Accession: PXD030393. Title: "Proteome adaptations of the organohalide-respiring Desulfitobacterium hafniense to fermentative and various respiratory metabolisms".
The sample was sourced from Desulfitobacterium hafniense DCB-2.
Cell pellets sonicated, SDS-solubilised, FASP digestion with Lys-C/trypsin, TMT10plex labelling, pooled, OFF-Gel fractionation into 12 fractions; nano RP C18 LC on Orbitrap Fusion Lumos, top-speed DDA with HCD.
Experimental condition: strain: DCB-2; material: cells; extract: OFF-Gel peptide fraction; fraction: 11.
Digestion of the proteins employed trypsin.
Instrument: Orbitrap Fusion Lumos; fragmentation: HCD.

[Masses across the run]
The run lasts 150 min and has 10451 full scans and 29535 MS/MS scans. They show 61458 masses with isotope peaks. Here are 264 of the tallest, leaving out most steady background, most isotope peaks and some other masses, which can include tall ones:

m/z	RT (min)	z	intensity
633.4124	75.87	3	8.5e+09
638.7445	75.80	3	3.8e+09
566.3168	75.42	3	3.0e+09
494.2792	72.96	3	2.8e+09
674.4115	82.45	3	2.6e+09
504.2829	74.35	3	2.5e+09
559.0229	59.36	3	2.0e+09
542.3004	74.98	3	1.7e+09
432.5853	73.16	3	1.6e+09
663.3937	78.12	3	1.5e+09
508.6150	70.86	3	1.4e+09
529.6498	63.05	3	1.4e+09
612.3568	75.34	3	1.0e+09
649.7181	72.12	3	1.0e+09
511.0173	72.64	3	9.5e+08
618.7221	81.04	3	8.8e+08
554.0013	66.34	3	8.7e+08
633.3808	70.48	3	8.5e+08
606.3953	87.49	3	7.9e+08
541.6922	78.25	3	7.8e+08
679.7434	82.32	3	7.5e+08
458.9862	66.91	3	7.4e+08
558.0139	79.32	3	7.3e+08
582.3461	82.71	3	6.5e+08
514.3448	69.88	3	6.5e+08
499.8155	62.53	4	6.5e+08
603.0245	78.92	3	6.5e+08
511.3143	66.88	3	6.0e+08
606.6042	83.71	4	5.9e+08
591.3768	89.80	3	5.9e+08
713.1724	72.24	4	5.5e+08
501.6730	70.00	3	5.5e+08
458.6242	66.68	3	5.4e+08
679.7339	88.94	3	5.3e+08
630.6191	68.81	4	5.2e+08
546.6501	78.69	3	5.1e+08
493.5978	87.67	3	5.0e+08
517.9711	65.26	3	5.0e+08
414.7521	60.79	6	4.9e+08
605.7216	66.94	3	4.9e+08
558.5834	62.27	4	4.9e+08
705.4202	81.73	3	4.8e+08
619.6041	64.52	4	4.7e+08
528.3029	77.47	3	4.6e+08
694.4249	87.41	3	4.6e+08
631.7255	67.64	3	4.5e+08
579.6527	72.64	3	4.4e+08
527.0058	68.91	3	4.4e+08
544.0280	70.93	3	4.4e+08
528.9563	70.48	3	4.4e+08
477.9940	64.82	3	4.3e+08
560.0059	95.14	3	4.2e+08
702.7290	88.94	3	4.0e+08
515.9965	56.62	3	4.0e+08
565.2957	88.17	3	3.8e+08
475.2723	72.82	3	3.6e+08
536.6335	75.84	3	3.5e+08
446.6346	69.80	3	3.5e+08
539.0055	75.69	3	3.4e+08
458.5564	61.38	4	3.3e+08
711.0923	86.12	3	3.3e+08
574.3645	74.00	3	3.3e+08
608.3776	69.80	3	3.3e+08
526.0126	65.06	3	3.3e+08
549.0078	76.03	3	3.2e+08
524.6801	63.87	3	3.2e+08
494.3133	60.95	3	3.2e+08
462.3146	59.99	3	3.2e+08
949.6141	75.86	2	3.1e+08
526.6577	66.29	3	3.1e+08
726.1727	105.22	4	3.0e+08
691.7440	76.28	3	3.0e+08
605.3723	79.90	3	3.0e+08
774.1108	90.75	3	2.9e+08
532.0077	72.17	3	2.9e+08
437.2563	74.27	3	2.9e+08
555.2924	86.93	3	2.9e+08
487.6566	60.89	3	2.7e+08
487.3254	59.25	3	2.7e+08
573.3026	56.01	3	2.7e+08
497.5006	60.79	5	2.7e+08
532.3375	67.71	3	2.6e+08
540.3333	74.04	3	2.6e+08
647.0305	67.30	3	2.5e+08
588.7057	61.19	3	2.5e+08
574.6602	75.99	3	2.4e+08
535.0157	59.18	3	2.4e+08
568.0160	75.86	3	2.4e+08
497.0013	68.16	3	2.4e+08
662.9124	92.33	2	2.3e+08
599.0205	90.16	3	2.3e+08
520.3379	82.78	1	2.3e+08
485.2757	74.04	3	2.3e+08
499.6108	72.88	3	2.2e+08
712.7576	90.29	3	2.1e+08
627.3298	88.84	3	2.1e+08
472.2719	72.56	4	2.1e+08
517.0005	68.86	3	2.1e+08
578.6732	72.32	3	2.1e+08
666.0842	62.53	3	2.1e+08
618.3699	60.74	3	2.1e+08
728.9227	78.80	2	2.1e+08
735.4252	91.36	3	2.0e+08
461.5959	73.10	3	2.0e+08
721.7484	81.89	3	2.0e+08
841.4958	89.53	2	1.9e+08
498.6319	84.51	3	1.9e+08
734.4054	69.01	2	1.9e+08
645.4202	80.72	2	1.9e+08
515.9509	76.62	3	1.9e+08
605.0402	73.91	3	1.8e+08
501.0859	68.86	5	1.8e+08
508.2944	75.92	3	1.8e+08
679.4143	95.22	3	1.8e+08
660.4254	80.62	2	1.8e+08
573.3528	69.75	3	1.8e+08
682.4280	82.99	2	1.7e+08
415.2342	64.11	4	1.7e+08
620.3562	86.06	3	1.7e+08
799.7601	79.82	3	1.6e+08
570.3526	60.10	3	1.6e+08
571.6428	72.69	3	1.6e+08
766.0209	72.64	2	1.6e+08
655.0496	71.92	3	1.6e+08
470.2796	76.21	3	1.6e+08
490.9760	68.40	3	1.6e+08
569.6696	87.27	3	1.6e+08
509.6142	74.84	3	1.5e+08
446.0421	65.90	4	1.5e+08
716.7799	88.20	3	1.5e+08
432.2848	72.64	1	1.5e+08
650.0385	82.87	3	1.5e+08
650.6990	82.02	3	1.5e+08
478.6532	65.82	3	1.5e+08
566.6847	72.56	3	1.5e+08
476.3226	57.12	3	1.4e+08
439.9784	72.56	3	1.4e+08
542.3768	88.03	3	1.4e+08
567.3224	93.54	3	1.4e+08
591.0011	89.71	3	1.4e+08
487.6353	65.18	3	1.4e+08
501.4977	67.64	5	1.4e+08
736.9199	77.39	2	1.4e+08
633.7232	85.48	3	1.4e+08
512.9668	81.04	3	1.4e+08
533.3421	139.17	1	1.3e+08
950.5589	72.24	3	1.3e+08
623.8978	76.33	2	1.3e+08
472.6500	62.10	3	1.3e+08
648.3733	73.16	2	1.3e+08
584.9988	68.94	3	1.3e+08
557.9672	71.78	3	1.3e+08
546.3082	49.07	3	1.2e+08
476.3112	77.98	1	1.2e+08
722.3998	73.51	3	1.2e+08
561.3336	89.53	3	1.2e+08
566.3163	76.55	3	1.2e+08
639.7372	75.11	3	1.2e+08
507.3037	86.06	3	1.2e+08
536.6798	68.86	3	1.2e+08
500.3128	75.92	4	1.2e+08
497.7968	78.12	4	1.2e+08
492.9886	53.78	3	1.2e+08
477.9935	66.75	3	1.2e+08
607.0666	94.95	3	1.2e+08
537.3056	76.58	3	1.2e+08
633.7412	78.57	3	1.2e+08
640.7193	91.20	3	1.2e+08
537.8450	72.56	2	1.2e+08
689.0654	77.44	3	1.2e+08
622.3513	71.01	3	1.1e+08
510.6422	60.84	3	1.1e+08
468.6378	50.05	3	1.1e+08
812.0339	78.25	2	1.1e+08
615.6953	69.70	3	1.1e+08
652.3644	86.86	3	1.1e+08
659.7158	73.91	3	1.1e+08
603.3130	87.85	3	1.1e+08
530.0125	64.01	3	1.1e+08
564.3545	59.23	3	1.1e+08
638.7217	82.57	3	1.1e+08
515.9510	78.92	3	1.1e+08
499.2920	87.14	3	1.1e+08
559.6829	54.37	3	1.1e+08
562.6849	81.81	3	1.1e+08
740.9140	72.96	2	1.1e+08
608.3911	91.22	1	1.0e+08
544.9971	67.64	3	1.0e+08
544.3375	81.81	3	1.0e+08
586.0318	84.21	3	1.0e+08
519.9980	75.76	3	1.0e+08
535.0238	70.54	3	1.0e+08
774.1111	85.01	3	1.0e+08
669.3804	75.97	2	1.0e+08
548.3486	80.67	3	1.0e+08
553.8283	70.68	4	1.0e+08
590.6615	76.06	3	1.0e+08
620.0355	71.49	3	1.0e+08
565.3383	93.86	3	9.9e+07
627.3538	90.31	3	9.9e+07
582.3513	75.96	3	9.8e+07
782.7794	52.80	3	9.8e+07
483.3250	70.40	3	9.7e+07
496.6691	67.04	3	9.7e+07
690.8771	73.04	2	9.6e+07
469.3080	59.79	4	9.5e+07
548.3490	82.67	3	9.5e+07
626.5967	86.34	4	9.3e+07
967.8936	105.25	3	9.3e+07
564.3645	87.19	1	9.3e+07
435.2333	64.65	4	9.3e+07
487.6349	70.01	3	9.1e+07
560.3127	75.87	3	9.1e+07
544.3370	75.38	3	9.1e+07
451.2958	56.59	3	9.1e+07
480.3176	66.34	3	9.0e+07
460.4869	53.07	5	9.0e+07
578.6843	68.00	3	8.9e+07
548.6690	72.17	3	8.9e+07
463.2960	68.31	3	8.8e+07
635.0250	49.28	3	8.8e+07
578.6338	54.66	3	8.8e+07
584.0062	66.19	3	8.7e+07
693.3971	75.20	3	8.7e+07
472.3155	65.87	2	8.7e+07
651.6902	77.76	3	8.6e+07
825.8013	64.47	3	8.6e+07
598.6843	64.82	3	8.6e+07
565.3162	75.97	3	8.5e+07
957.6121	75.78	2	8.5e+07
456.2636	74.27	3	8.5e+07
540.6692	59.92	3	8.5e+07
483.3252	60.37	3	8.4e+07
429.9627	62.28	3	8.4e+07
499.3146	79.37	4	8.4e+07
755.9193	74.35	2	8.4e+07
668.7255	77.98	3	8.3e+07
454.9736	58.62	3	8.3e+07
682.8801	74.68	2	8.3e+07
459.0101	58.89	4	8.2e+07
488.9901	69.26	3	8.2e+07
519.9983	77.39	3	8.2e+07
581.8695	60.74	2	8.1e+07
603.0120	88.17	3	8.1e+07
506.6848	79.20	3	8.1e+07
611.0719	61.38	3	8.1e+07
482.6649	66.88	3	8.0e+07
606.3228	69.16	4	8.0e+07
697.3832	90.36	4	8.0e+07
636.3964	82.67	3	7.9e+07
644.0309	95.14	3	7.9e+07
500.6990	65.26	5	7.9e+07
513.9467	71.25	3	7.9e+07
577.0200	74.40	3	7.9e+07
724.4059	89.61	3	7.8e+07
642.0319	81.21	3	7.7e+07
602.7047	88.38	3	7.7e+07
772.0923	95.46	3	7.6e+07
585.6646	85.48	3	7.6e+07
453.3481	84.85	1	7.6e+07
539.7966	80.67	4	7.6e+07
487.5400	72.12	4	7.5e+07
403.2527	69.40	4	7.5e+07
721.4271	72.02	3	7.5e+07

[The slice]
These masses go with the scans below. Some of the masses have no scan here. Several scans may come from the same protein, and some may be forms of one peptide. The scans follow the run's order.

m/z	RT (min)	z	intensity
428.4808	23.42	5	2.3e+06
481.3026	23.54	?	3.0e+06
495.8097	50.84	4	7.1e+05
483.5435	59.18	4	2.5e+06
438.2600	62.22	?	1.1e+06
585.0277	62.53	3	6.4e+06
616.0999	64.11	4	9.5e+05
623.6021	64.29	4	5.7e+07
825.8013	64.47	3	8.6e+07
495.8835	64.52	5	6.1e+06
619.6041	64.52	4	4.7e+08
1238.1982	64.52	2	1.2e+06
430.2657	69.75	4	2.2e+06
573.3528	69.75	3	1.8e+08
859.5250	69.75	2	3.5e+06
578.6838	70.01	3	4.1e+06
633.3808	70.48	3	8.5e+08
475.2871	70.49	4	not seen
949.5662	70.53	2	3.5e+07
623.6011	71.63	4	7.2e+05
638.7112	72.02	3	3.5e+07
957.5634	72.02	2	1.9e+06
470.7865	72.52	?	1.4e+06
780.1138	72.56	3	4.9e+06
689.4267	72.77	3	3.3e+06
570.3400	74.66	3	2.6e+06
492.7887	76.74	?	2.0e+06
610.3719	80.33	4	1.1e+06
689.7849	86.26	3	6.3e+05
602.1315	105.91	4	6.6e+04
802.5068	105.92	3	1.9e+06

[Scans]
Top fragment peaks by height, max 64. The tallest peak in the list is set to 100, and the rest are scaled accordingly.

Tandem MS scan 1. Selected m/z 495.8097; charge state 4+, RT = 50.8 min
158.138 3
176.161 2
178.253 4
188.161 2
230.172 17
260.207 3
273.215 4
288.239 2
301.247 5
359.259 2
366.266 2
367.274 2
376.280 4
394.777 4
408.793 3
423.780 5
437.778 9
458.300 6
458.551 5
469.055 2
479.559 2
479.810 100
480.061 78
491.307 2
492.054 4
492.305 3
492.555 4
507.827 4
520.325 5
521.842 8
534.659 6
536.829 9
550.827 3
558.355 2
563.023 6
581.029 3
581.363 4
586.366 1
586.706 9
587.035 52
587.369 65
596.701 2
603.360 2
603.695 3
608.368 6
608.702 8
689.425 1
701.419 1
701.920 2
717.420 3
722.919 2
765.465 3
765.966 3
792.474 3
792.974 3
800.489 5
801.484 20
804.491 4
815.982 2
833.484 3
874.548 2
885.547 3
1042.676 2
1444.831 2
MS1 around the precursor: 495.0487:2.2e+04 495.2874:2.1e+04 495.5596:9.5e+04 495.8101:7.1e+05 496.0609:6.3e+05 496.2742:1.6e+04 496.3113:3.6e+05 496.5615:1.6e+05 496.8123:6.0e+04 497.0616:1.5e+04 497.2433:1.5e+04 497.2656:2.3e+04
Best hit: (+229.16)-GTK(+229.16)EPEM(+15.99)K(+229.16)K(+229.16)
Reliability: 55%
Close rivals: n/a
Protein: L-lactate permease (Dhaf_3406, B8FPJ2), if the peptide is right
Ions assigned:
230.172	intact tag
367.274	y2^2
376.280	y1
437.778	b4^2
479.810	precursor-64^4
480.061	precursor-64^4 isotope
491.307	precursor-18^4
550.827	b6^2
874.548	b4
1042.676	y5-64

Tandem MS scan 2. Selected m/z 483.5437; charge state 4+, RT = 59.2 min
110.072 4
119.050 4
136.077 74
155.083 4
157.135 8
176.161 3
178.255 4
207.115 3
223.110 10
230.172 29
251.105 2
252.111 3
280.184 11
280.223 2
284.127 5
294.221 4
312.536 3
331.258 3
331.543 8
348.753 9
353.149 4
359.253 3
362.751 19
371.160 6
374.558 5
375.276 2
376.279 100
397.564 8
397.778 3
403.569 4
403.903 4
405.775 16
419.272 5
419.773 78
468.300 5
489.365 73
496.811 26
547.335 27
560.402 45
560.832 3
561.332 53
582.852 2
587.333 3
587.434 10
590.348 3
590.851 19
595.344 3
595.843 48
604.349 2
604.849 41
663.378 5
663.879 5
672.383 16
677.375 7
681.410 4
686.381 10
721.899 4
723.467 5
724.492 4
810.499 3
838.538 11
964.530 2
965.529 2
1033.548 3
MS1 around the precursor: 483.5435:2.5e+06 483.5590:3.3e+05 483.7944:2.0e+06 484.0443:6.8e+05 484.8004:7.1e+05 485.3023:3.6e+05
Best hit: (+229.16)-K(+229.16)HNPGESYALK(+229.16)
Reliability: 99%
Close rivals: n/a
Protein: Diguanylate cyclase/phosphodiesterase with PAS/PAC sensor(S) (Dhaf_4544, B8FWP7)
Ions assigned:
110.072	imm(H)
136.077	imm(Y)
155.083	internal PG
223.110	internal SY-28
230.172	intact tag
251.105	internal SY
252.111	internal HN
280.184	b3^3
284.127	internal PGE
294.221	b1^2
312.536	b4^3
331.543	b5^3
359.253	y1-17
362.751	b2^2
371.160	internal PGES
374.558	b6^3
376.279	y1
403.569	b7^3
403.903	b7^3 isotope
419.773	b3^2
468.300	b4^2
489.365	y2
496.811	b5^2
560.402	y3
561.332	b6^2
587.434	b1
595.843	b7-18^2
604.849	b7^2
677.375	b8-18^2
686.381	b8^2
721.899	b9^2
723.467	y4
724.492	b2
810.499	y5
838.538	b3

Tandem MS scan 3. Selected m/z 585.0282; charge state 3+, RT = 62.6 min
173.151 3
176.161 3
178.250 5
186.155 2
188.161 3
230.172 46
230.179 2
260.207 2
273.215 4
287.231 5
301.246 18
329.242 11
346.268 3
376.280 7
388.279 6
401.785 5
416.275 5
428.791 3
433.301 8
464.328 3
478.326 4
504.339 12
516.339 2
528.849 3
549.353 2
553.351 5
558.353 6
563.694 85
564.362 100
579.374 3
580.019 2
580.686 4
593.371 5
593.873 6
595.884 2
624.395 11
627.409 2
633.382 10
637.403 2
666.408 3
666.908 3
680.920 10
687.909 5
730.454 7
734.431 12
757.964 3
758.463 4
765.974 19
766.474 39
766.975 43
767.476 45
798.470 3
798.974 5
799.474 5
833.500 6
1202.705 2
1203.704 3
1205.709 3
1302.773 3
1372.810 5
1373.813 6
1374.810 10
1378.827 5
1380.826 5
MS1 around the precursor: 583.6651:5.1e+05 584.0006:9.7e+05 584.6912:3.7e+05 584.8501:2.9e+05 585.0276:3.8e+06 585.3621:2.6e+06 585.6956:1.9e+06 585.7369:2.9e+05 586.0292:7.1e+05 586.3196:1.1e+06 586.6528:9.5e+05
Best hit: (+229.16)-VSM(+15.99)K(+229.16)VTEAGK(+229.16)
Reliability: 99%
Close rivals: n/a
Protein: a variant or close relative of Large ribosomal subunit protein uL24 (rplX, Q250M1)
Ions assigned:
230.172	intact tag
301.246	a1
329.242	b1
376.280	y1
388.279	a2
416.275	b2
433.301	y2
504.339	y3
563.694	precursor-64^3
595.884	y7^2
633.382	y4
734.431	y5
833.500	y6
1302.773	b8-18

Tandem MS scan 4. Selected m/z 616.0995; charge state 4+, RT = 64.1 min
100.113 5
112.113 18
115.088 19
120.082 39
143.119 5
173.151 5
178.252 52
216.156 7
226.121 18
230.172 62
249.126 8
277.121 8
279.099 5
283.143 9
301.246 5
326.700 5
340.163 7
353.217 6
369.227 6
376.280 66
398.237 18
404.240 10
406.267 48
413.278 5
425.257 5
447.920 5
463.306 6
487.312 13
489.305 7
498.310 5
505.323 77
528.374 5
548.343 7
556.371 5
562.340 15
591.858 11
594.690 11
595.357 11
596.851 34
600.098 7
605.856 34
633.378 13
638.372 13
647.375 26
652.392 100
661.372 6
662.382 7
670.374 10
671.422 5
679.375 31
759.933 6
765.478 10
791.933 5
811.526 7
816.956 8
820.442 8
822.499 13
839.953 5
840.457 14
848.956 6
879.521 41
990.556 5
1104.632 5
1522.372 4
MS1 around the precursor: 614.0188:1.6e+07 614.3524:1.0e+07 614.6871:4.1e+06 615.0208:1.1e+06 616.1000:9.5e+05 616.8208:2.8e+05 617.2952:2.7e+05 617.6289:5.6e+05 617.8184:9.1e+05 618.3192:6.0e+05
Best hit: (+229.16)-HTK(+229.16)PSQ(+0.98)SMPQGGIFEK(+229.16) at M+1
Reliability: 80%
Close rivals: (+229.16)-HTK(+229.16)PSQSMPQ(+0.98)GGIFEK(+229.16) at M+1 [5%]
Protein: Large ribosomal subunit protein uL24 (rplX, Q250M1)
Ions assigned (first sequence):
120.082	imm(F)
230.172	intact tag
283.143	internal PQG
326.700	y3^2
340.163	internal PQGG
376.280	y1
413.278	b3^2
487.312	y2-18
505.323	y2
556.371	internal TK(+229.16)P
652.392	y3
765.478	y4
822.499	y5
879.521	y6
990.556	y7-17
1104.632	y8

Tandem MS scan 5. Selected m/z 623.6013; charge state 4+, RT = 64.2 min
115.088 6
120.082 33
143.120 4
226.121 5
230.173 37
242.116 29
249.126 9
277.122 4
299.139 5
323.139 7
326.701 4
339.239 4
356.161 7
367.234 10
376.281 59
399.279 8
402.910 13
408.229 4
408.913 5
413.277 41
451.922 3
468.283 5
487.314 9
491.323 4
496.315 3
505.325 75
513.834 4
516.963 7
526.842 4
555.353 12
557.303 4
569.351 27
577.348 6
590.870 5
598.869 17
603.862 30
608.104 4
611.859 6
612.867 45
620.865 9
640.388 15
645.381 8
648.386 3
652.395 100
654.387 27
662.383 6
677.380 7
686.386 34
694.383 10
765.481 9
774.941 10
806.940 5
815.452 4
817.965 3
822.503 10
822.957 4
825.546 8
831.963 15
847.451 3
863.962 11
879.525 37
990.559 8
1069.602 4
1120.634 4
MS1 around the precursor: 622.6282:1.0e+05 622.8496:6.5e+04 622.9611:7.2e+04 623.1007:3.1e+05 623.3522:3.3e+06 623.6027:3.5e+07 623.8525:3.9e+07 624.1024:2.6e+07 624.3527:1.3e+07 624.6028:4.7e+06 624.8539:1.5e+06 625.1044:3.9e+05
Best hit: (+229.16)-HTK(+229.16)PSQSM(+15.99)P(+15.99)QGGIFEK(+229.16)
Reliability: 70%
Close rivals: n/a
Protein: Large ribosomal subunit protein uL24 (rplX, Q250M1), if the peptide is right
Ions assigned:
120.082	imm(F)
230.173	intact tag
242.116	internal P(+15.99)Q
249.126	internal FE-28
277.122	internal FE
299.139	internal P(+15.99)QG
326.701	y3^2
339.239	a1
356.161	internal P(+15.99)QGG
367.234	b1
376.281	y1
408.913	b7^3
413.277	b3^2
468.283	b2
487.314	y2-18
496.315	b5-18^2
505.325	y2
557.303	b11^3
569.351	b6^2
603.862	b7-18^2
612.867	b7^2
652.395	y3
677.380	b8-18^2
686.386	b8^2
765.481	y4
806.940	b10^2
822.503	y5
825.546	b3
863.962	b12^2
879.525	y6
990.559	y7-17
1120.634	y8

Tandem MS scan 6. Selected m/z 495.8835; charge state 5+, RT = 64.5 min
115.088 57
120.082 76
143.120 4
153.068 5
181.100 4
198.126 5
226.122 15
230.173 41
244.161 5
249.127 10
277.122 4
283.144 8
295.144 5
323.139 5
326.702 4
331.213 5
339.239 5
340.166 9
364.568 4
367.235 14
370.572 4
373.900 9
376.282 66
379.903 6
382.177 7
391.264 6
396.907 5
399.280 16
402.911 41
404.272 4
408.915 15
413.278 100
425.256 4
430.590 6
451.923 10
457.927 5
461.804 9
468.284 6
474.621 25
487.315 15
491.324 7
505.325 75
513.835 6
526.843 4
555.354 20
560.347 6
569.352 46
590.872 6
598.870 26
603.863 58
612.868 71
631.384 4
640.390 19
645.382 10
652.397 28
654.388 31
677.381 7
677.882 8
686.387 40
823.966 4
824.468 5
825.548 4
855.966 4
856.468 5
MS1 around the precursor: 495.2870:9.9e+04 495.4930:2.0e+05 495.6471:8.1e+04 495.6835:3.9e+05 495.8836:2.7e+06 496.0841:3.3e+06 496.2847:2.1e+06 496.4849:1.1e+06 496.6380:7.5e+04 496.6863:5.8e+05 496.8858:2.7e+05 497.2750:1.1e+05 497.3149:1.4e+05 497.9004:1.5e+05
Best hit: (+229.16)-HTK(+229.16)PSQSM(+15.99)PQGGIFEK(+229.16)
Reliability: 99%
Close rivals: n/a
Protein: Large ribosomal subunit protein uL24 (rplX, Q250M1)
Ions assigned:
120.082	imm(F)
198.126	internal PQ-28
226.122	internal PQ
230.173	intact tag
244.161	y2-18^2
249.127	internal FE-28
277.122	internal FE
283.144	internal PQG
326.702	y3^2
339.239	a1
340.166	internal PQGG
367.235	b1
376.282	y1
379.903	b6^3
404.272	b3-18^2
408.915	b7^3
413.278	b3^2
457.927	b8^3
461.804	b4^2
468.284	b2
487.315	y2-18
505.325	y2
560.347	b6-18^2
569.352	b6^2
603.863	b7-18^2
612.868	b7^2
652.397	y3
677.381	b8-18^2
677.882	b8-18^2 isotope
686.387	b8^2
825.548	b3
855.966	b12^2
856.468	b12^2 isotope

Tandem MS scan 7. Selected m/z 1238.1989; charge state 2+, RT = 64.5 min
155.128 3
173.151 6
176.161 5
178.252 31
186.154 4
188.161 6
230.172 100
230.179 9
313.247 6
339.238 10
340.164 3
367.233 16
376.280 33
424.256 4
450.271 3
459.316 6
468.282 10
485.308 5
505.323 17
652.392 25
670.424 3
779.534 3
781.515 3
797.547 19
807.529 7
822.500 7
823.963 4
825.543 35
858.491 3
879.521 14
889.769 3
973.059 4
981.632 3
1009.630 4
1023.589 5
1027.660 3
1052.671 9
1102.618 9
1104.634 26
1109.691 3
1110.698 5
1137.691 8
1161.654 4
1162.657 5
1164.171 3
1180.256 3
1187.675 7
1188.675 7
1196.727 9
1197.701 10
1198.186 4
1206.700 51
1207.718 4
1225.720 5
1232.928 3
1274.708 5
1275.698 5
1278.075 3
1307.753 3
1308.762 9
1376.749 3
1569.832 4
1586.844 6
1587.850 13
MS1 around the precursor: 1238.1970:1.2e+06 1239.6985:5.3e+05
Same neutral mass as scan 6, at another charge and at about the same time. Shared peaks include scan 6's b1, b2, b3, y1, y2 and y3.
Best hit: (+229.16)-HTK(+229.16)PSQSM(+15.99)PQGGIFEK(+229.16)
Reliability: 99%
Close rivals: n/a
Protein: Large ribosomal subunit protein uL24 (rplX, Q250M1)
Ions assigned:
230.172	intact tag
339.238	a1
340.164	internal PQGG
367.233	b1
376.280	y1
450.271	b2-18
459.316	internal TK(+229.16)
468.282	b2
505.323	y2
652.392	y3
797.547	a3
807.529	b3-18
822.500	y5
825.543	b3
879.521	y6
981.632	a5
1009.630	b5
1104.634	y8
1109.691	a6
1137.691	b6
1187.675	y9-64
1188.675	y9-64 isotope
1274.708	y10-64
1307.753	b8-64
1586.844	y13-64

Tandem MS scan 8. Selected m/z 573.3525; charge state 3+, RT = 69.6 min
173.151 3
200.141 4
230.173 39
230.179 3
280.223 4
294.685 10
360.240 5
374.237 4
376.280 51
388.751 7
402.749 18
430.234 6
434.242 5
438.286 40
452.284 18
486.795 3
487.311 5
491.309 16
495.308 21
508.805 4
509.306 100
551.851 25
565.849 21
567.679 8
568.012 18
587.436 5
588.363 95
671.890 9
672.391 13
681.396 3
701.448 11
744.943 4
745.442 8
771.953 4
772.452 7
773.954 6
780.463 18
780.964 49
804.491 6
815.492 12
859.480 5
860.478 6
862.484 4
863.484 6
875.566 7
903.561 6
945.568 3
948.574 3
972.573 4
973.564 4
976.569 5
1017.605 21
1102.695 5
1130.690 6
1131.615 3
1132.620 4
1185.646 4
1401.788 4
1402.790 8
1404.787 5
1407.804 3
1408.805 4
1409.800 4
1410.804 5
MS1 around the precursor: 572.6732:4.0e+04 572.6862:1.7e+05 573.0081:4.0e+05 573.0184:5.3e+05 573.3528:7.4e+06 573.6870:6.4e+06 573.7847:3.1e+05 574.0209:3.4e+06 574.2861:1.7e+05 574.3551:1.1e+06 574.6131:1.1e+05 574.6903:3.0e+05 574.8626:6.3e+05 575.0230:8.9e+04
Best hit: (+229.16)-K(+229.16)C(+57.02)GVNLPDK(+229.16)
Reliability: 99%
Close rivals: n/a
Protein: Large ribosomal subunit protein uL24 (rplX, Q250M1)
Ions assigned:
230.173	intact tag
294.685	y3^2
374.237	b2^2
376.280	y1
402.749	b3^2
452.284	b4^2
491.309	y2
509.306	b5^2
565.849	b6^2
567.679	precursor-17^3
587.436	b1
588.363	y3
671.890	b8^2
672.391	b8^2 isotope
701.448	y4
804.491	b3
815.492	y5
875.566	a4
903.561	b4
1017.605	b5
1102.695	a6
1130.690	b6
1131.615	y8
1132.620	y8 isotope

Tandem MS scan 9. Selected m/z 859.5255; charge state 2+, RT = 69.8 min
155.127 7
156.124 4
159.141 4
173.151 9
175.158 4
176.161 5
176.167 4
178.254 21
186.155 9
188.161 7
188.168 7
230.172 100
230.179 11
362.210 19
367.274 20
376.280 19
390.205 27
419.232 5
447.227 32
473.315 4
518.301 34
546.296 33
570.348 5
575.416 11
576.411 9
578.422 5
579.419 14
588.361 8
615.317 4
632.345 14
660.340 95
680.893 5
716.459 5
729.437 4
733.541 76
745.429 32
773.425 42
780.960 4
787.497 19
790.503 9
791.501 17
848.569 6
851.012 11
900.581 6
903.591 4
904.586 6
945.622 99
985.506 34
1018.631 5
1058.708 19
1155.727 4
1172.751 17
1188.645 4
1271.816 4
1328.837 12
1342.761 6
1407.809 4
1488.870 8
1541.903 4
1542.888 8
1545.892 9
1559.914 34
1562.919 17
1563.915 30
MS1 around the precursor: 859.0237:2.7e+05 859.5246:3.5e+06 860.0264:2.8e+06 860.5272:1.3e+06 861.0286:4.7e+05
Best hit: (+229.16)-C(+57.02)GVNLPDK(+229.16)K(+229.16)
Reliability: 99%
Close rivals: n/a
Protein: Large ribosomal subunit protein uL24 (rplX, Q250M1)
Ions assigned:
230.172	intact tag
362.210	a1
376.280	y1
390.205	b1
419.232	a2
447.227	b2
473.315	y4^2
518.301	a3
546.296	b3
570.348	internal PDK(+229.16)
632.345	a4
660.340	b4
733.541	y2
745.429	a5
773.425	b5
848.569	y3
851.012	precursor-17^2
945.622	y4
985.506	b7
1058.708	y5
1155.727	y6-17
1172.751	y6
1271.816	y7
1328.837	y8
1342.761	b8

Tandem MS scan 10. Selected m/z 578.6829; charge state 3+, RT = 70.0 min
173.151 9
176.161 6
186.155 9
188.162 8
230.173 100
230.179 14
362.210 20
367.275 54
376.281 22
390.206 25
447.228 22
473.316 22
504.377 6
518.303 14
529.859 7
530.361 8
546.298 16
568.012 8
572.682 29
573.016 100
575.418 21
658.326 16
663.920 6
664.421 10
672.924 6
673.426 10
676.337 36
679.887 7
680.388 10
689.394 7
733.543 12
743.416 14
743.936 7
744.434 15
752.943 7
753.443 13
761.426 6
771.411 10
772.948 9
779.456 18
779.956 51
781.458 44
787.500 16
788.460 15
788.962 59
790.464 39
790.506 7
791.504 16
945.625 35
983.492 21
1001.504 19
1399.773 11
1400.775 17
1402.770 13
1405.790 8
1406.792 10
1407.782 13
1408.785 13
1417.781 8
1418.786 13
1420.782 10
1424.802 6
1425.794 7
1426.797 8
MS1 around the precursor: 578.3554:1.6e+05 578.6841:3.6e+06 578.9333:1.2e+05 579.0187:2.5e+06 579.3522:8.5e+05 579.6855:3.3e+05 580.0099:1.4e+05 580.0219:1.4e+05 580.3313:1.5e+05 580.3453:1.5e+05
Best hit: no peptide assigned

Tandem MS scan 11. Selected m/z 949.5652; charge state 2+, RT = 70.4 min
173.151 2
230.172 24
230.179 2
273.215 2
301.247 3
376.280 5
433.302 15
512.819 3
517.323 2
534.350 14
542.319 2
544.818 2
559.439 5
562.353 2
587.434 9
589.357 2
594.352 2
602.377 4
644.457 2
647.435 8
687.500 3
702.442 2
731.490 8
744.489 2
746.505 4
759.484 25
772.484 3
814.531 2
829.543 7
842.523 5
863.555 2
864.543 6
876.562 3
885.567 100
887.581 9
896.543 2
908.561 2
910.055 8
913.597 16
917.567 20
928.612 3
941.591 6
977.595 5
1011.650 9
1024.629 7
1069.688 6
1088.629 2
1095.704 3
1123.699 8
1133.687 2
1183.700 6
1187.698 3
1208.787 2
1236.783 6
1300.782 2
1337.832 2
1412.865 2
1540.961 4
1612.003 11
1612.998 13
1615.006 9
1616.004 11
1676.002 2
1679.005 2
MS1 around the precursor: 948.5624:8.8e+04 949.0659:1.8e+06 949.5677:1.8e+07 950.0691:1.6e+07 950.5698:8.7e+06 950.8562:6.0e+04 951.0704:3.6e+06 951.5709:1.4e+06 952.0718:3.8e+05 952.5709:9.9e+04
Best hit: (+229.16)-K(+229.16)GDM(+15.99)VM(+15.99)VITGK(+229.16)
Reliability: 99%
Close rivals: n/a
Protein: Large ribosomal subunit protein uL24 (rplX, Q250M1)
Ions assigned:
230.172	intact tag
376.280	y1
433.302	y2
517.323	y3-17
534.350	y3
559.439	a1
587.434	b1
644.457	b2
647.435	y4
731.490	a3
746.505	y5
759.484	b3
829.543	y6-64
842.523	b4-64
917.567	precursor-64^2
928.612	y7-64
941.591	b5-64
1088.629	b6-64
1187.698	b7-64
1300.782	b8-64

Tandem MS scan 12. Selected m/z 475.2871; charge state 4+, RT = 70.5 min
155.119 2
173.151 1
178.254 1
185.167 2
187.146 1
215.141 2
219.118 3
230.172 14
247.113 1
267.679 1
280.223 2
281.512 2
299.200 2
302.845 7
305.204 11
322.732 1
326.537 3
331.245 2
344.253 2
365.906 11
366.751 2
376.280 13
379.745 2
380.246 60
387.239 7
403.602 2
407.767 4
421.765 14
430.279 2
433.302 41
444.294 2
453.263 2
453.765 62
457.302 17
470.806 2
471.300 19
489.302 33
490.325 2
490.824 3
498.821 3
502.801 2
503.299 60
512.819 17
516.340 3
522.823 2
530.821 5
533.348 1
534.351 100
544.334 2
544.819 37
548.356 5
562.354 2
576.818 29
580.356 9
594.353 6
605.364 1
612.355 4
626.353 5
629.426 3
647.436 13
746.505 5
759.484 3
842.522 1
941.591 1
Same neutral mass as scan 11, in a different charge state and at about the same time. Recurring here: scan 11's b3, y1, y2, y3, y4 and y5.
Best hit: (+229.16)-K(+229.16)GDM(+15.99)VM(+15.99)VITGK(+229.16)
Reliability: 99%
Close rivals: n/a
Protein: Large ribosomal subunit protein uL24 (rplX, Q250M1)
Ions assigned:
187.146	internal IT-28
215.141	internal IT
219.118	internal M(+15.99)V-28
230.172	intact tag
247.113	internal M(+15.99)V
267.679	y3^2
322.732	b2^2
376.280	y1
380.246	b3^2
433.302	y2
453.765	b4^2
503.299	b5^2
516.340	y3-18
534.351	y3
576.818	b6^2
626.353	b7^2
629.426	y4-18
647.436	y4
746.505	y5
759.484	b3
842.522	b4-64
941.591	b5-64

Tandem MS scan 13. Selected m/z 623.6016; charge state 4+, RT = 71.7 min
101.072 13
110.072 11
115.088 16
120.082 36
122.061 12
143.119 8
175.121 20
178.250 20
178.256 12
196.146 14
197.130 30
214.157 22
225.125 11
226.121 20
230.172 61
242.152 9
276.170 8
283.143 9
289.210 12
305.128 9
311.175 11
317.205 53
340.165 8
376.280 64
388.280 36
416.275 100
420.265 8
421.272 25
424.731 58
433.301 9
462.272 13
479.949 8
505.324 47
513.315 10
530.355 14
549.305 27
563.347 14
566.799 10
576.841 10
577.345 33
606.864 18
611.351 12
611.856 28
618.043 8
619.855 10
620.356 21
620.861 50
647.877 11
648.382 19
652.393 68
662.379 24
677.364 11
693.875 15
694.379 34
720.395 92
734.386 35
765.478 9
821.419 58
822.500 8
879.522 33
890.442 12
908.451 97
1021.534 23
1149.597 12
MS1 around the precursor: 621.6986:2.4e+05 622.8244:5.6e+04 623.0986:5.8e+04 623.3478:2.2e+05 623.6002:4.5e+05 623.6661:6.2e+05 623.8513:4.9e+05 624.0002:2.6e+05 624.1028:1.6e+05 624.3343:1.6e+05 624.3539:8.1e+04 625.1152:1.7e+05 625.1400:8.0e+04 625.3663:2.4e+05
Relative to scan 7, this peptide measures about 15.99 Da heavier. The peaks in common include that scan's y1, y2, y3, y5 and y6.
Best hit: (+229.16)-H(+15.99)TK(+229.16)PSQSM(+15.99)PQGGIFEK(+229.16)
Reliability: 70%
Close rivals: n/a
Protein: Large ribosomal subunit protein uL24 (rplX, Q250M1), if the peptide is right
Ions assigned:
101.072	imm(Q)
110.072	imm(H)
120.082	imm(F)
230.172	intact tag
283.143	internal PQG
340.165	internal PQGG
376.280	y1
421.272	b3^2
505.324	y2
513.315	b5^2
577.345	b6^2
611.856	b7-18^2
620.861	b7^2
652.393	y3
694.379	b8^2
734.386	b9-17^2
765.478	y4
822.500	y5
879.522	y6

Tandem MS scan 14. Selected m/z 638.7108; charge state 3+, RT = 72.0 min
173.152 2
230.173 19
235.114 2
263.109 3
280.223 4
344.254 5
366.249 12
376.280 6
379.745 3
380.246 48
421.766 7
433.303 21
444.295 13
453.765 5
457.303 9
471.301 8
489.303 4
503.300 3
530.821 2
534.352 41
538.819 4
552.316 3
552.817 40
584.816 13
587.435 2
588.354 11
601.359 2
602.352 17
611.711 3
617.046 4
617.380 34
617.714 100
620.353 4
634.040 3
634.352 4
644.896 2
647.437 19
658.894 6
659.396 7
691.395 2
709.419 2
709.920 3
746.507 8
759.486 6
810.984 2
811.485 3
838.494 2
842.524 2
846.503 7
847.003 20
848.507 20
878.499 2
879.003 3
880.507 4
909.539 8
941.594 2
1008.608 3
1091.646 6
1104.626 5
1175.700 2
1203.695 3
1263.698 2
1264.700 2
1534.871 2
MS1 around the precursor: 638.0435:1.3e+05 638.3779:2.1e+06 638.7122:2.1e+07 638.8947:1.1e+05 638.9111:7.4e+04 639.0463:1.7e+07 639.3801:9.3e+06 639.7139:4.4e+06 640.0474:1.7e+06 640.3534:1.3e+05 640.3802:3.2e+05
Against scan 12, the neutral mass is about 15.99 Da heavier. Shared peaks include scan 12's b3^2, b4^2, b5^2, y1, y2, y3, y4 and y5. Shifted by that mass, divided by the ion's charge: that scan's b6^2 to 584.816, b7^2 to 634.352.
Best hit: (+229.16)-K(+229.16)GDM(+15.99)VM(+31.99)VITGK(+229.16)
Reliability: 90%
Close rivals: n/a
Protein: Large ribosomal subunit protein uL24 (rplX, Q250M1)
Ions assigned:
230.173	intact tag
376.280	y1
380.246	b3^2
433.303	y2
453.765	b4^2
503.300	b5^2
534.352	y3
584.816	b6^2
587.435	b1
617.380	precursor-64^3
634.352	b7^2
647.437	y4
746.507	y5
759.486	b3
842.524	b4-64
909.539	y6
941.594	b5-64
1008.608	y7
1091.646	y8-64
1104.626	b6-64
1203.695	b7-64
1263.698	y10-64
1264.700	y10-64 isotope

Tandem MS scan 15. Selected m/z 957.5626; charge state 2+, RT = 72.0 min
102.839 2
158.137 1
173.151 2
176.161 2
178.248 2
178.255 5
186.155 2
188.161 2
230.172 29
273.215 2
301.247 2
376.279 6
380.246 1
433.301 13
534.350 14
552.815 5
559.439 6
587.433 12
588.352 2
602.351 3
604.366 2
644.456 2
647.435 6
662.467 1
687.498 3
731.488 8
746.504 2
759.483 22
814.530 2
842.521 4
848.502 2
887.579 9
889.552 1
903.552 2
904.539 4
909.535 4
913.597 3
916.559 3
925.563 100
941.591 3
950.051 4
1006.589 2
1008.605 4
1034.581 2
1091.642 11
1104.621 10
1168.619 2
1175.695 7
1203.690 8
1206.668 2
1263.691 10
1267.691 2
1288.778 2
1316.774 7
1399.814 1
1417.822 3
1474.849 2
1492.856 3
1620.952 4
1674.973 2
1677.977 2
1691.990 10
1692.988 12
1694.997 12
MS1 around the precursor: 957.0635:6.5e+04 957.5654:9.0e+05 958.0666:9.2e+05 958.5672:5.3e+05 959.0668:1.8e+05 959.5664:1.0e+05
The same neutral mass as scan 14, at another charge and at about the same time. Recurring here: scan 14's b3, y1, y2, y3, y4, y5, y6 and y7.
Best hit: (+229.16)-K(+229.16)GDM(+15.99)VM(+31.99)VITGK(+229.16)
Reliability: 90%
Close rivals: n/a
Protein: Large ribosomal subunit protein uL24 (rplX, Q250M1)
Ions assigned:
230.172	intact tag
376.279	y1
433.301	y2
534.350	y3
559.439	a1
587.433	b1
644.456	b2
647.435	y4
731.488	a3
746.504	y5
759.483	b3
842.521	b4-64
909.535	y6
925.563	precursor-64^2
941.591	b5-64
1008.605	y7
1091.642	y8-64
1104.621	b6-64
1168.619	b6
1203.690	b7-64
1206.668	y9-64
1263.691	y10-64
1267.691	b7
1316.774	b8-64
1417.822	b9-64
1474.849	b10-64

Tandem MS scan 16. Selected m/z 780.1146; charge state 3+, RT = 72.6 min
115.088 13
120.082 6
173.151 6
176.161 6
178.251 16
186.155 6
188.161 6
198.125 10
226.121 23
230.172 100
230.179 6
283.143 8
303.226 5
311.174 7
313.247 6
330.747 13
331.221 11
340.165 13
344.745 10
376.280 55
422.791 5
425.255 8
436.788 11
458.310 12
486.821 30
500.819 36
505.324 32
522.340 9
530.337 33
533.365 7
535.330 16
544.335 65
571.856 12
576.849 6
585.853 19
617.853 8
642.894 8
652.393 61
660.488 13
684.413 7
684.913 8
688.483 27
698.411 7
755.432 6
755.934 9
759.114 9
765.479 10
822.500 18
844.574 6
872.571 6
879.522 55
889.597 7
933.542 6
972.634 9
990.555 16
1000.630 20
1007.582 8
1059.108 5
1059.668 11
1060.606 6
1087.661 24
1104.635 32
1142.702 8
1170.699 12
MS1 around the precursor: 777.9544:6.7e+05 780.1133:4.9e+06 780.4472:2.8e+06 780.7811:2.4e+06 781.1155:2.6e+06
Relative to scan 6, this peptide measures about 137.06 Da lighter. The peaks in common include scan 6's y1, y2 and y3. Shifted by that mass, divided by the ion's charge: that scan's b2 to 331.221 (b1 here), b3 to 688.483 (b2 here), b3^2 to 344.745 (b2^2 here), b6^2 to 500.819 (b5^2 here), b7^2 to 544.335 (b6^2 here).
Best hit: (+229.16)-TK(+229.16)PSQSM(+15.99)PQGGIFEK(+229.16)
Reliability: 99%
Close rivals: n/a
Protein: Large ribosomal subunit protein uL24 (rplX, Q250M1)
Ions assigned:
120.082	imm(F)
198.125	internal PQ-28
226.121	internal PQ
230.172	intact tag
283.143	internal PQG
303.226	a1
331.221	b1
340.165	internal PQGG
344.745	b2^2
376.280	y1
436.788	b4^2
500.819	b5^2
505.324	y2
535.330	b6-18^2
544.335	b6^2
617.853	b7^2
652.393	y3
660.488	a2
688.483	b2
765.479	y4
822.500	y5
844.574	a4
872.571	b4
879.522	y6
972.634	a5
990.555	y7-17
1000.630	b5
1007.582	y7
1059.668	a6
1087.661	b6
1104.635	y8
1170.699	b7-64

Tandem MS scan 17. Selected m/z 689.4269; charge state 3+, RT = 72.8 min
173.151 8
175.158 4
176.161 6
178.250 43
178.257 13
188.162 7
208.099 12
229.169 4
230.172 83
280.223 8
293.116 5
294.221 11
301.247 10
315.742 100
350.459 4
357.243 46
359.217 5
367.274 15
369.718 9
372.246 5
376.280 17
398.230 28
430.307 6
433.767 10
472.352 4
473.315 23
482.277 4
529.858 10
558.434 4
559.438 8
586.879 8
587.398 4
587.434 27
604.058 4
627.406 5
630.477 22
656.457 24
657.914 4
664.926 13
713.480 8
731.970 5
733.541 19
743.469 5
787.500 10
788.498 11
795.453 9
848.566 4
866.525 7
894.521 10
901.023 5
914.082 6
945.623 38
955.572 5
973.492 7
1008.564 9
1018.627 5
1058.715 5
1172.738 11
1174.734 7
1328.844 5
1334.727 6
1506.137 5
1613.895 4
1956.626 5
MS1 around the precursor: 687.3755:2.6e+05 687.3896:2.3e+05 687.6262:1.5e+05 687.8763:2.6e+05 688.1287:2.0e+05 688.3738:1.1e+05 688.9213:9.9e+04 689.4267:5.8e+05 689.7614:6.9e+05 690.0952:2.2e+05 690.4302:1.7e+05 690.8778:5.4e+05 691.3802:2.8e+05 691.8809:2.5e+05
Compared with scan 9, the neutral mass is about 348.22 Da heavier. The peaks in common include scan 9's y1, y2, y3, y4, y4^2, y5 and y8. Moved by the same mass: scan 9's b2 to 795.453 (b3 here), b3 to 894.521 (b4 here), b4 to 1008.564 (b5 here).
Best hit: (+229.16)-K(+229.16)C(+47.98)GVNLPDK(+229.16)K(+229.16)
Reliability: 90%
Close rivals: n/a
Protein: Large ribosomal subunit protein uL24 (rplX, Q250M1)
Ions assigned:
230.172	intact tag
294.221	b1^2
367.274	y2^2
369.718	b2^2
376.280	y1
398.230	b3^2
473.315	y4^2
529.858	y5^2
559.438	a1
586.879	y6^2
587.434	b1
627.406	y7-18^2
664.926	y8^2
733.541	y2
795.453	b3
848.566	y3
866.525	a4
894.521	b4
945.623	y4
1008.564	b5
1058.715	y5
1328.844	y8

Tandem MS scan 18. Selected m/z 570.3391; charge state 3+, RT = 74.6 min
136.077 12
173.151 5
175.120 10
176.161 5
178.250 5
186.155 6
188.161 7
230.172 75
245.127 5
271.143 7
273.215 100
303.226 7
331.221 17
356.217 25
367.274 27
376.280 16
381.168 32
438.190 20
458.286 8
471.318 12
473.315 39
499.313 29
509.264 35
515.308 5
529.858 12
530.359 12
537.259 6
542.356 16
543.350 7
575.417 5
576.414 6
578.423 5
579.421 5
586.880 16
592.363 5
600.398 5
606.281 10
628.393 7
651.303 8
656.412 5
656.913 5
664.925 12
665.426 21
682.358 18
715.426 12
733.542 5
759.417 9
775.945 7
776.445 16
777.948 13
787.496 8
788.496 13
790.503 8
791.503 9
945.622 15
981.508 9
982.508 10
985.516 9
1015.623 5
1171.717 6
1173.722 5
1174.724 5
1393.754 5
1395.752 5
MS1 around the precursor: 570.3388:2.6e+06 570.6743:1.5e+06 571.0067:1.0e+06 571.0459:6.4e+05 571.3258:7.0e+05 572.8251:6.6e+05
Compared with scan 9, the neutral mass is about 9.04 Da lighter. The peaks in common include that scan's y1, y2, y4 and y4^2. Shifted by that mass: that scan's b1 to 381.168, b2 to 438.190, b3 to 537.259, b4 to 651.303.
Best hit: (+229.16)-C(+47.98)GVNLPDK(+229.16)K(+229.16)
Reliability: 90%
Close rivals: n/a
Protein: Large ribosomal subunit protein uL24 (rplX, Q250M1)
Ions assigned:
230.172	intact tag
271.143	internal GVN
367.274	y2^2
376.280	y1
381.168	b1
438.190	b2
473.315	y4^2
509.264	a3
529.858	y5^2
530.359	y5^2 isotope
537.259	b3
586.880	y6^2
651.303	b4
656.412	y8-17^2
656.913	y8-17^2 isotope
664.925	y8^2
733.542	y2
945.622	y4

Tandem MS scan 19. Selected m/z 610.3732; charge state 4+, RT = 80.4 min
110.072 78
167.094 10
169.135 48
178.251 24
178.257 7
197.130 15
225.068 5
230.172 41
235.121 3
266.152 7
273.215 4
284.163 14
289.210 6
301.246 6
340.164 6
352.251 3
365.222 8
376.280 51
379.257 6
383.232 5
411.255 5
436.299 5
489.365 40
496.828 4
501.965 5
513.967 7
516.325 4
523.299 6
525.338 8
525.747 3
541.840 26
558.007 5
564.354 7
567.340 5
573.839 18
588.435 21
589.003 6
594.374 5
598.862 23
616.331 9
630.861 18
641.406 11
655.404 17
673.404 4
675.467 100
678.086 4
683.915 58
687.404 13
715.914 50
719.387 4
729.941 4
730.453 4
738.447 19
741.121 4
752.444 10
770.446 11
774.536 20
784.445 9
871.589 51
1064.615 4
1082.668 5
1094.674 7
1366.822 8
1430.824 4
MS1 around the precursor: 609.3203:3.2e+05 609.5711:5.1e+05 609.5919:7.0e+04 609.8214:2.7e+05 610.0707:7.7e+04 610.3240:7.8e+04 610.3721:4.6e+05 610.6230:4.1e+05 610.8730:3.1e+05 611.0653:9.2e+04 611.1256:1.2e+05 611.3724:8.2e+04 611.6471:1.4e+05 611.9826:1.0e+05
Best hit: (+229.16)-SM(+15.99)K(+229.16)PLDNLGHPVSVIK(+229.16)
Reliability: 98%
Close rivals: n/a
Protein: Orn/Lys/Arg decarboxylase major region (Dhaf_0181, B8FZG6)
Ions assigned:
110.072	imm(H)
169.135	internal PV-28
197.130	internal PV
230.172	intact tag
235.121	internal HP
266.152	internal PVS-18
284.163	internal PVS
289.210	a1
376.280	y1
379.257	y5-17^2
383.232	internal PVSV
411.255	b3^2
436.299	y6^2
489.365	y2
516.325	b5^2
523.299	b10^3
573.839	b6^2
588.435	y3
594.374	precursor-64^4
630.861	b7^2
675.467	y4
687.404	b8^2
715.914	b9^2
752.444	y12-17^2
774.536	y5
784.445	b10^2
871.589	y6
1082.668	b6-64
1366.822	b9-64
1430.824	b9

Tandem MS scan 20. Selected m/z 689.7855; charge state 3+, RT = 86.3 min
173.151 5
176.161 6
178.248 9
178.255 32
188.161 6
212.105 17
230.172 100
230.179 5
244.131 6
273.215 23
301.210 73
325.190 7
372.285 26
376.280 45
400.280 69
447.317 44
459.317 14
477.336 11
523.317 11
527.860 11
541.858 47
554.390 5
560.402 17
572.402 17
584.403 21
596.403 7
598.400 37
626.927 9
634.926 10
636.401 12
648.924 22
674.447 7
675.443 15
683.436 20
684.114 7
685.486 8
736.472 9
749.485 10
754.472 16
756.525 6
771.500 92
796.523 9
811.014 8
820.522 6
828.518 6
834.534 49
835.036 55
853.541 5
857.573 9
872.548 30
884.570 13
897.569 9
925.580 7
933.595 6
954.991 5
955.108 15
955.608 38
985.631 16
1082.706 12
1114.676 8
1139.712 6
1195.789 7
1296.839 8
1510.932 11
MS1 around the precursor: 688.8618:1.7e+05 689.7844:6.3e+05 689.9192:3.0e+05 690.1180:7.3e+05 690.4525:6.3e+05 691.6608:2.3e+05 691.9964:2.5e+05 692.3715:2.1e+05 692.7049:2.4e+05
Best hit: (+229.16)-AVPVK(+229.16)EITPNIAK(+229.16)
Reliability: 99%
Close rivals: n/a
Protein: Peptide deformylase (def, B8FS81)
Ions assigned:
212.105	internal PN
230.172	intact tag
273.215	a1
301.210	b1
325.190	internal PNI
372.285	a2
376.280	y1
400.280	b2
447.317	y2
477.336	b5^2
541.858	b6^2
554.390	internal PVK(+229.16)
560.402	y3
596.403	b4
598.400	b7^2
648.924	b8^2
674.447	y4
683.436	internal PVK(+229.16)E
684.114	precursor-17^3
736.472	y9^2
754.472	b10^2
771.500	y5
796.523	internal PVK(+229.16)EI
811.014	b11^2
834.534	y11^2
835.036	y11^2 isotope
872.548	y6
897.569	internal PVK(+229.16)EIT
985.631	y7
1082.706	b6
1114.676	y8
1195.789	b7
1296.839	b8

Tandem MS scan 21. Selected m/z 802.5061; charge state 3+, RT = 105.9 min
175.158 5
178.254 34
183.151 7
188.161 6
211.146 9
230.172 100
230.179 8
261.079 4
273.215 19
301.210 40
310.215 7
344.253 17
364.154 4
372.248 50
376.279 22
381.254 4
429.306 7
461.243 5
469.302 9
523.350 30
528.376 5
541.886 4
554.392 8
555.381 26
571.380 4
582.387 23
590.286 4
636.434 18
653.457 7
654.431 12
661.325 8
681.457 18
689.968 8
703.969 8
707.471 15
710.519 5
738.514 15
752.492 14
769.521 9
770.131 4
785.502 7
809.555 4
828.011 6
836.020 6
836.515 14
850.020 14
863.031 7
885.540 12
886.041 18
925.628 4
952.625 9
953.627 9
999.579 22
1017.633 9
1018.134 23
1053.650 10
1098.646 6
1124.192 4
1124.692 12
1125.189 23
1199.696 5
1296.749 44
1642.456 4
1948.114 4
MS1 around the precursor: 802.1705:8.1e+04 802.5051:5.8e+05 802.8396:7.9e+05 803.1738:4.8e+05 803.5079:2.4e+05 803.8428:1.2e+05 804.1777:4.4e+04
Best hit: (+229.16)-AAPIVAK(+229.16)PTVYEAIFK(+229.16)
Reliability: 99%
Close rivals: n/a
Protein: L-lactate permease (Dhaf_3406, B8FPJ2)
Ions assigned:
183.151	internal PI-28
211.146	internal PI
230.172	intact tag
273.215	a1
301.210	b1
310.215	internal PIV
344.253	a2
364.154	internal YEA
372.248	b2
376.279	y1
381.254	internal APIV
429.306	internal AK(+229.16)
461.243	internal PTVY
469.302	b3
523.350	y2
528.376	internal VAK(+229.16)
554.392	a4
555.381	b7^2
582.387	b4
590.286	internal PTVYE
636.434	y3
653.457	a5
654.431	b9^2
661.325	internal PTVYEA
681.457	b5
703.969	b10^2
707.471	y4
738.514	internal PIVAK(+229.16)
752.492	b6
785.502	b11^2
836.515	y5
850.020	b12^2
863.031	y11^2
885.540	b13^2
886.041	b13^2 isotope
999.579	y6
1017.633	y14^2
1098.646	y7
1199.696	y8
1296.749	y9

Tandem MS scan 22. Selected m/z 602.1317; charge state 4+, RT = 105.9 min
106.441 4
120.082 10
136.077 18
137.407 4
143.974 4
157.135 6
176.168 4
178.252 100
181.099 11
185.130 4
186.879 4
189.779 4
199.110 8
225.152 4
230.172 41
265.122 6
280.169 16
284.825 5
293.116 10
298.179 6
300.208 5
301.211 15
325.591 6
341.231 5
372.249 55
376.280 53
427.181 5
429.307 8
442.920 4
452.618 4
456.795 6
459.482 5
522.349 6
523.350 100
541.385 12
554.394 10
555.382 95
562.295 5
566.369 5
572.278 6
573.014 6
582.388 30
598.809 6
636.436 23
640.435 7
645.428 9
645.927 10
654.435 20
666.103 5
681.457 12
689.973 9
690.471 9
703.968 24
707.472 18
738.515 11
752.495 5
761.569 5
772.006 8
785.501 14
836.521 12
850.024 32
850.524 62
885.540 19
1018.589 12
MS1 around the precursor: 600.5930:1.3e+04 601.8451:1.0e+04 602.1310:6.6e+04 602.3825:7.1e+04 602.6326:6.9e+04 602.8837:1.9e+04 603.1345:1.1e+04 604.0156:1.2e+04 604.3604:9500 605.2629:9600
The same neutral mass as scan 21, in a different charge state and at about the same time. The peaks in common include that scan's b11^2, b12^2, b13^2, y1, y2, y3, y4 and y5.
Best hit: (+229.16)-AAPIVAK(+229.16)PTVYEAIFK(+229.16)
Reliability: 99%
Close rivals: n/a
Protein: L-lactate permease (Dhaf_3406, B8FPJ2)
Ions assigned:
120.082	imm(F)
136.077	imm(Y)
157.135	internal AI-28
181.099	internal PT-18
185.130	internal AI
199.110	internal PT
230.172	intact tag
265.122	internal YE-28
280.169	internal PTV-18
293.116	internal YE
298.179	internal PTV
301.211	b1
372.249	b2
376.280	y1
429.307	internal AK(+229.16)
523.350	y2
554.394	a4
555.382	b7^2
582.388	b4
636.436	y3
645.428	b9-18^2
645.927	b9-18^2 isotope
654.435	b9^2
681.457	b5
703.968	b10^2
707.472	y4
738.515	internal PIVAK(+229.16)
752.495	b6
785.501	b11^2
836.521	y5
850.024	b12^2
850.524	b12^2 isotope
885.540	b13^2

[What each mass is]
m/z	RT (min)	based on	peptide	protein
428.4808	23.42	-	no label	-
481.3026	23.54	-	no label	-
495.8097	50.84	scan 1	(+229.16)-GTK(+229.16)EPEM(+15.99)K(+229.16)K(+229.16) (uncertain)	L-lactate permease (B8FPJ2), if the peptide is right
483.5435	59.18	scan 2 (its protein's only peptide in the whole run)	(+229.16)-K(+229.16)HNPGESYALK(+229.16)	Diguanylate cyclase/phosphodiesterase with PAS/PAC sensor(S) (B8FWP7) (rests on one peptide)
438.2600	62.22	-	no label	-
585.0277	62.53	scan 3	(+229.16)-VSM(+15.99)K(+229.16)VTEAGK(+229.16)	a variant or close relative of rplX
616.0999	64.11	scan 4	(+229.16)-HTK(+229.16)PSQ(+0.98)SMPQGGIFEK(+229.16) at M+1 (uncertain)	rplX
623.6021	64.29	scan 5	(+229.16)-HTK(+229.16)PSQSM(+15.99)P(+15.99)QGGIFEK(+229.16) (uncertain)	rplX, if the peptide is right
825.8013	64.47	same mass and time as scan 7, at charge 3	(+229.16)-HTK(+229.16)PSQSM(+15.99)PQGGIFEK(+229.16)	rplX
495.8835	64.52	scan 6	(+229.16)-HTK(+229.16)PSQSM(+15.99)PQGGIFEK(+229.16)	rplX
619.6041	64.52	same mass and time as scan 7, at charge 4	(+229.16)-HTK(+229.16)PSQSM(+15.99)PQGGIFEK(+229.16)	rplX
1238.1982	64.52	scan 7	(+229.16)-HTK(+229.16)PSQSM(+15.99)PQGGIFEK(+229.16)	rplX
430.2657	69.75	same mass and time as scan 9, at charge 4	(+229.16)-C(+57.02)GVNLPDK(+229.16)K(+229.16)	rplX
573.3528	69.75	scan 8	(+229.16)-K(+229.16)C(+57.02)GVNLPDK(+229.16)	rplX
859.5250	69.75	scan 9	(+229.16)-C(+57.02)GVNLPDK(+229.16)K(+229.16)	rplX
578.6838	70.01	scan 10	no label	-
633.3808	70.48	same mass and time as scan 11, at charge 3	(+229.16)-K(+229.16)GDM(+15.99)VM(+15.99)VITGK(+229.16)	rplX
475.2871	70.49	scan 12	(+229.16)-K(+229.16)GDM(+15.99)VM(+15.99)VITGK(+229.16)	rplX
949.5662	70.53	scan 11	(+229.16)-K(+229.16)GDM(+15.99)VM(+15.99)VITGK(+229.16)	rplX
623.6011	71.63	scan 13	(+229.16)-H(+15.99)TK(+229.16)PSQSM(+15.99)PQGGIFEK(+229.16) (uncertain)	rplX, if the peptide is right
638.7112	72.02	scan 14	(+229.16)-K(+229.16)GDM(+15.99)VM(+31.99)VITGK(+229.16)	rplX
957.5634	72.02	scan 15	(+229.16)-K(+229.16)GDM(+15.99)VM(+31.99)VITGK(+229.16)	rplX
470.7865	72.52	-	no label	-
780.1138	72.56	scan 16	(+229.16)-TK(+229.16)PSQSM(+15.99)PQGGIFEK(+229.16)	rplX
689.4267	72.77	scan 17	(+229.16)-K(+229.16)C(+47.98)GVNLPDK(+229.16)K(+229.16)	rplX
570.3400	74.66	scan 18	(+229.16)-C(+47.98)GVNLPDK(+229.16)K(+229.16)	rplX
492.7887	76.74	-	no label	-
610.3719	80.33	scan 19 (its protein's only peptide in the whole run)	(+229.16)-SM(+15.99)K(+229.16)PLDNLGHPVSVIK(+229.16)	Orn/Lys/Arg decarboxylase major region (B8FZG6) (rests on one peptide)
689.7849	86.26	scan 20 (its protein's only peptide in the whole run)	(+229.16)-AVPVK(+229.16)EITPNIAK(+229.16)	def (rests on one peptide)
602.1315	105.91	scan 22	(+229.16)-AAPIVAK(+229.16)PTVYEAIFK(+229.16)	L-lactate permease (B8FPJ2)
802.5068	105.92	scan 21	(+229.16)-AAPIVAK(+229.16)PTVYEAIFK(+229.16)	L-lactate permease (B8FPJ2)

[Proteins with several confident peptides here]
- Scans 3, 4, 6, 7, 8, 9, 11, 12, 14, 15, 16, 17 and 18: 7 peptides of Large ribosomal subunit protein uL24 (rplX, Q250M1) or of its close relatives. Scans 5 and 13 may belong here too.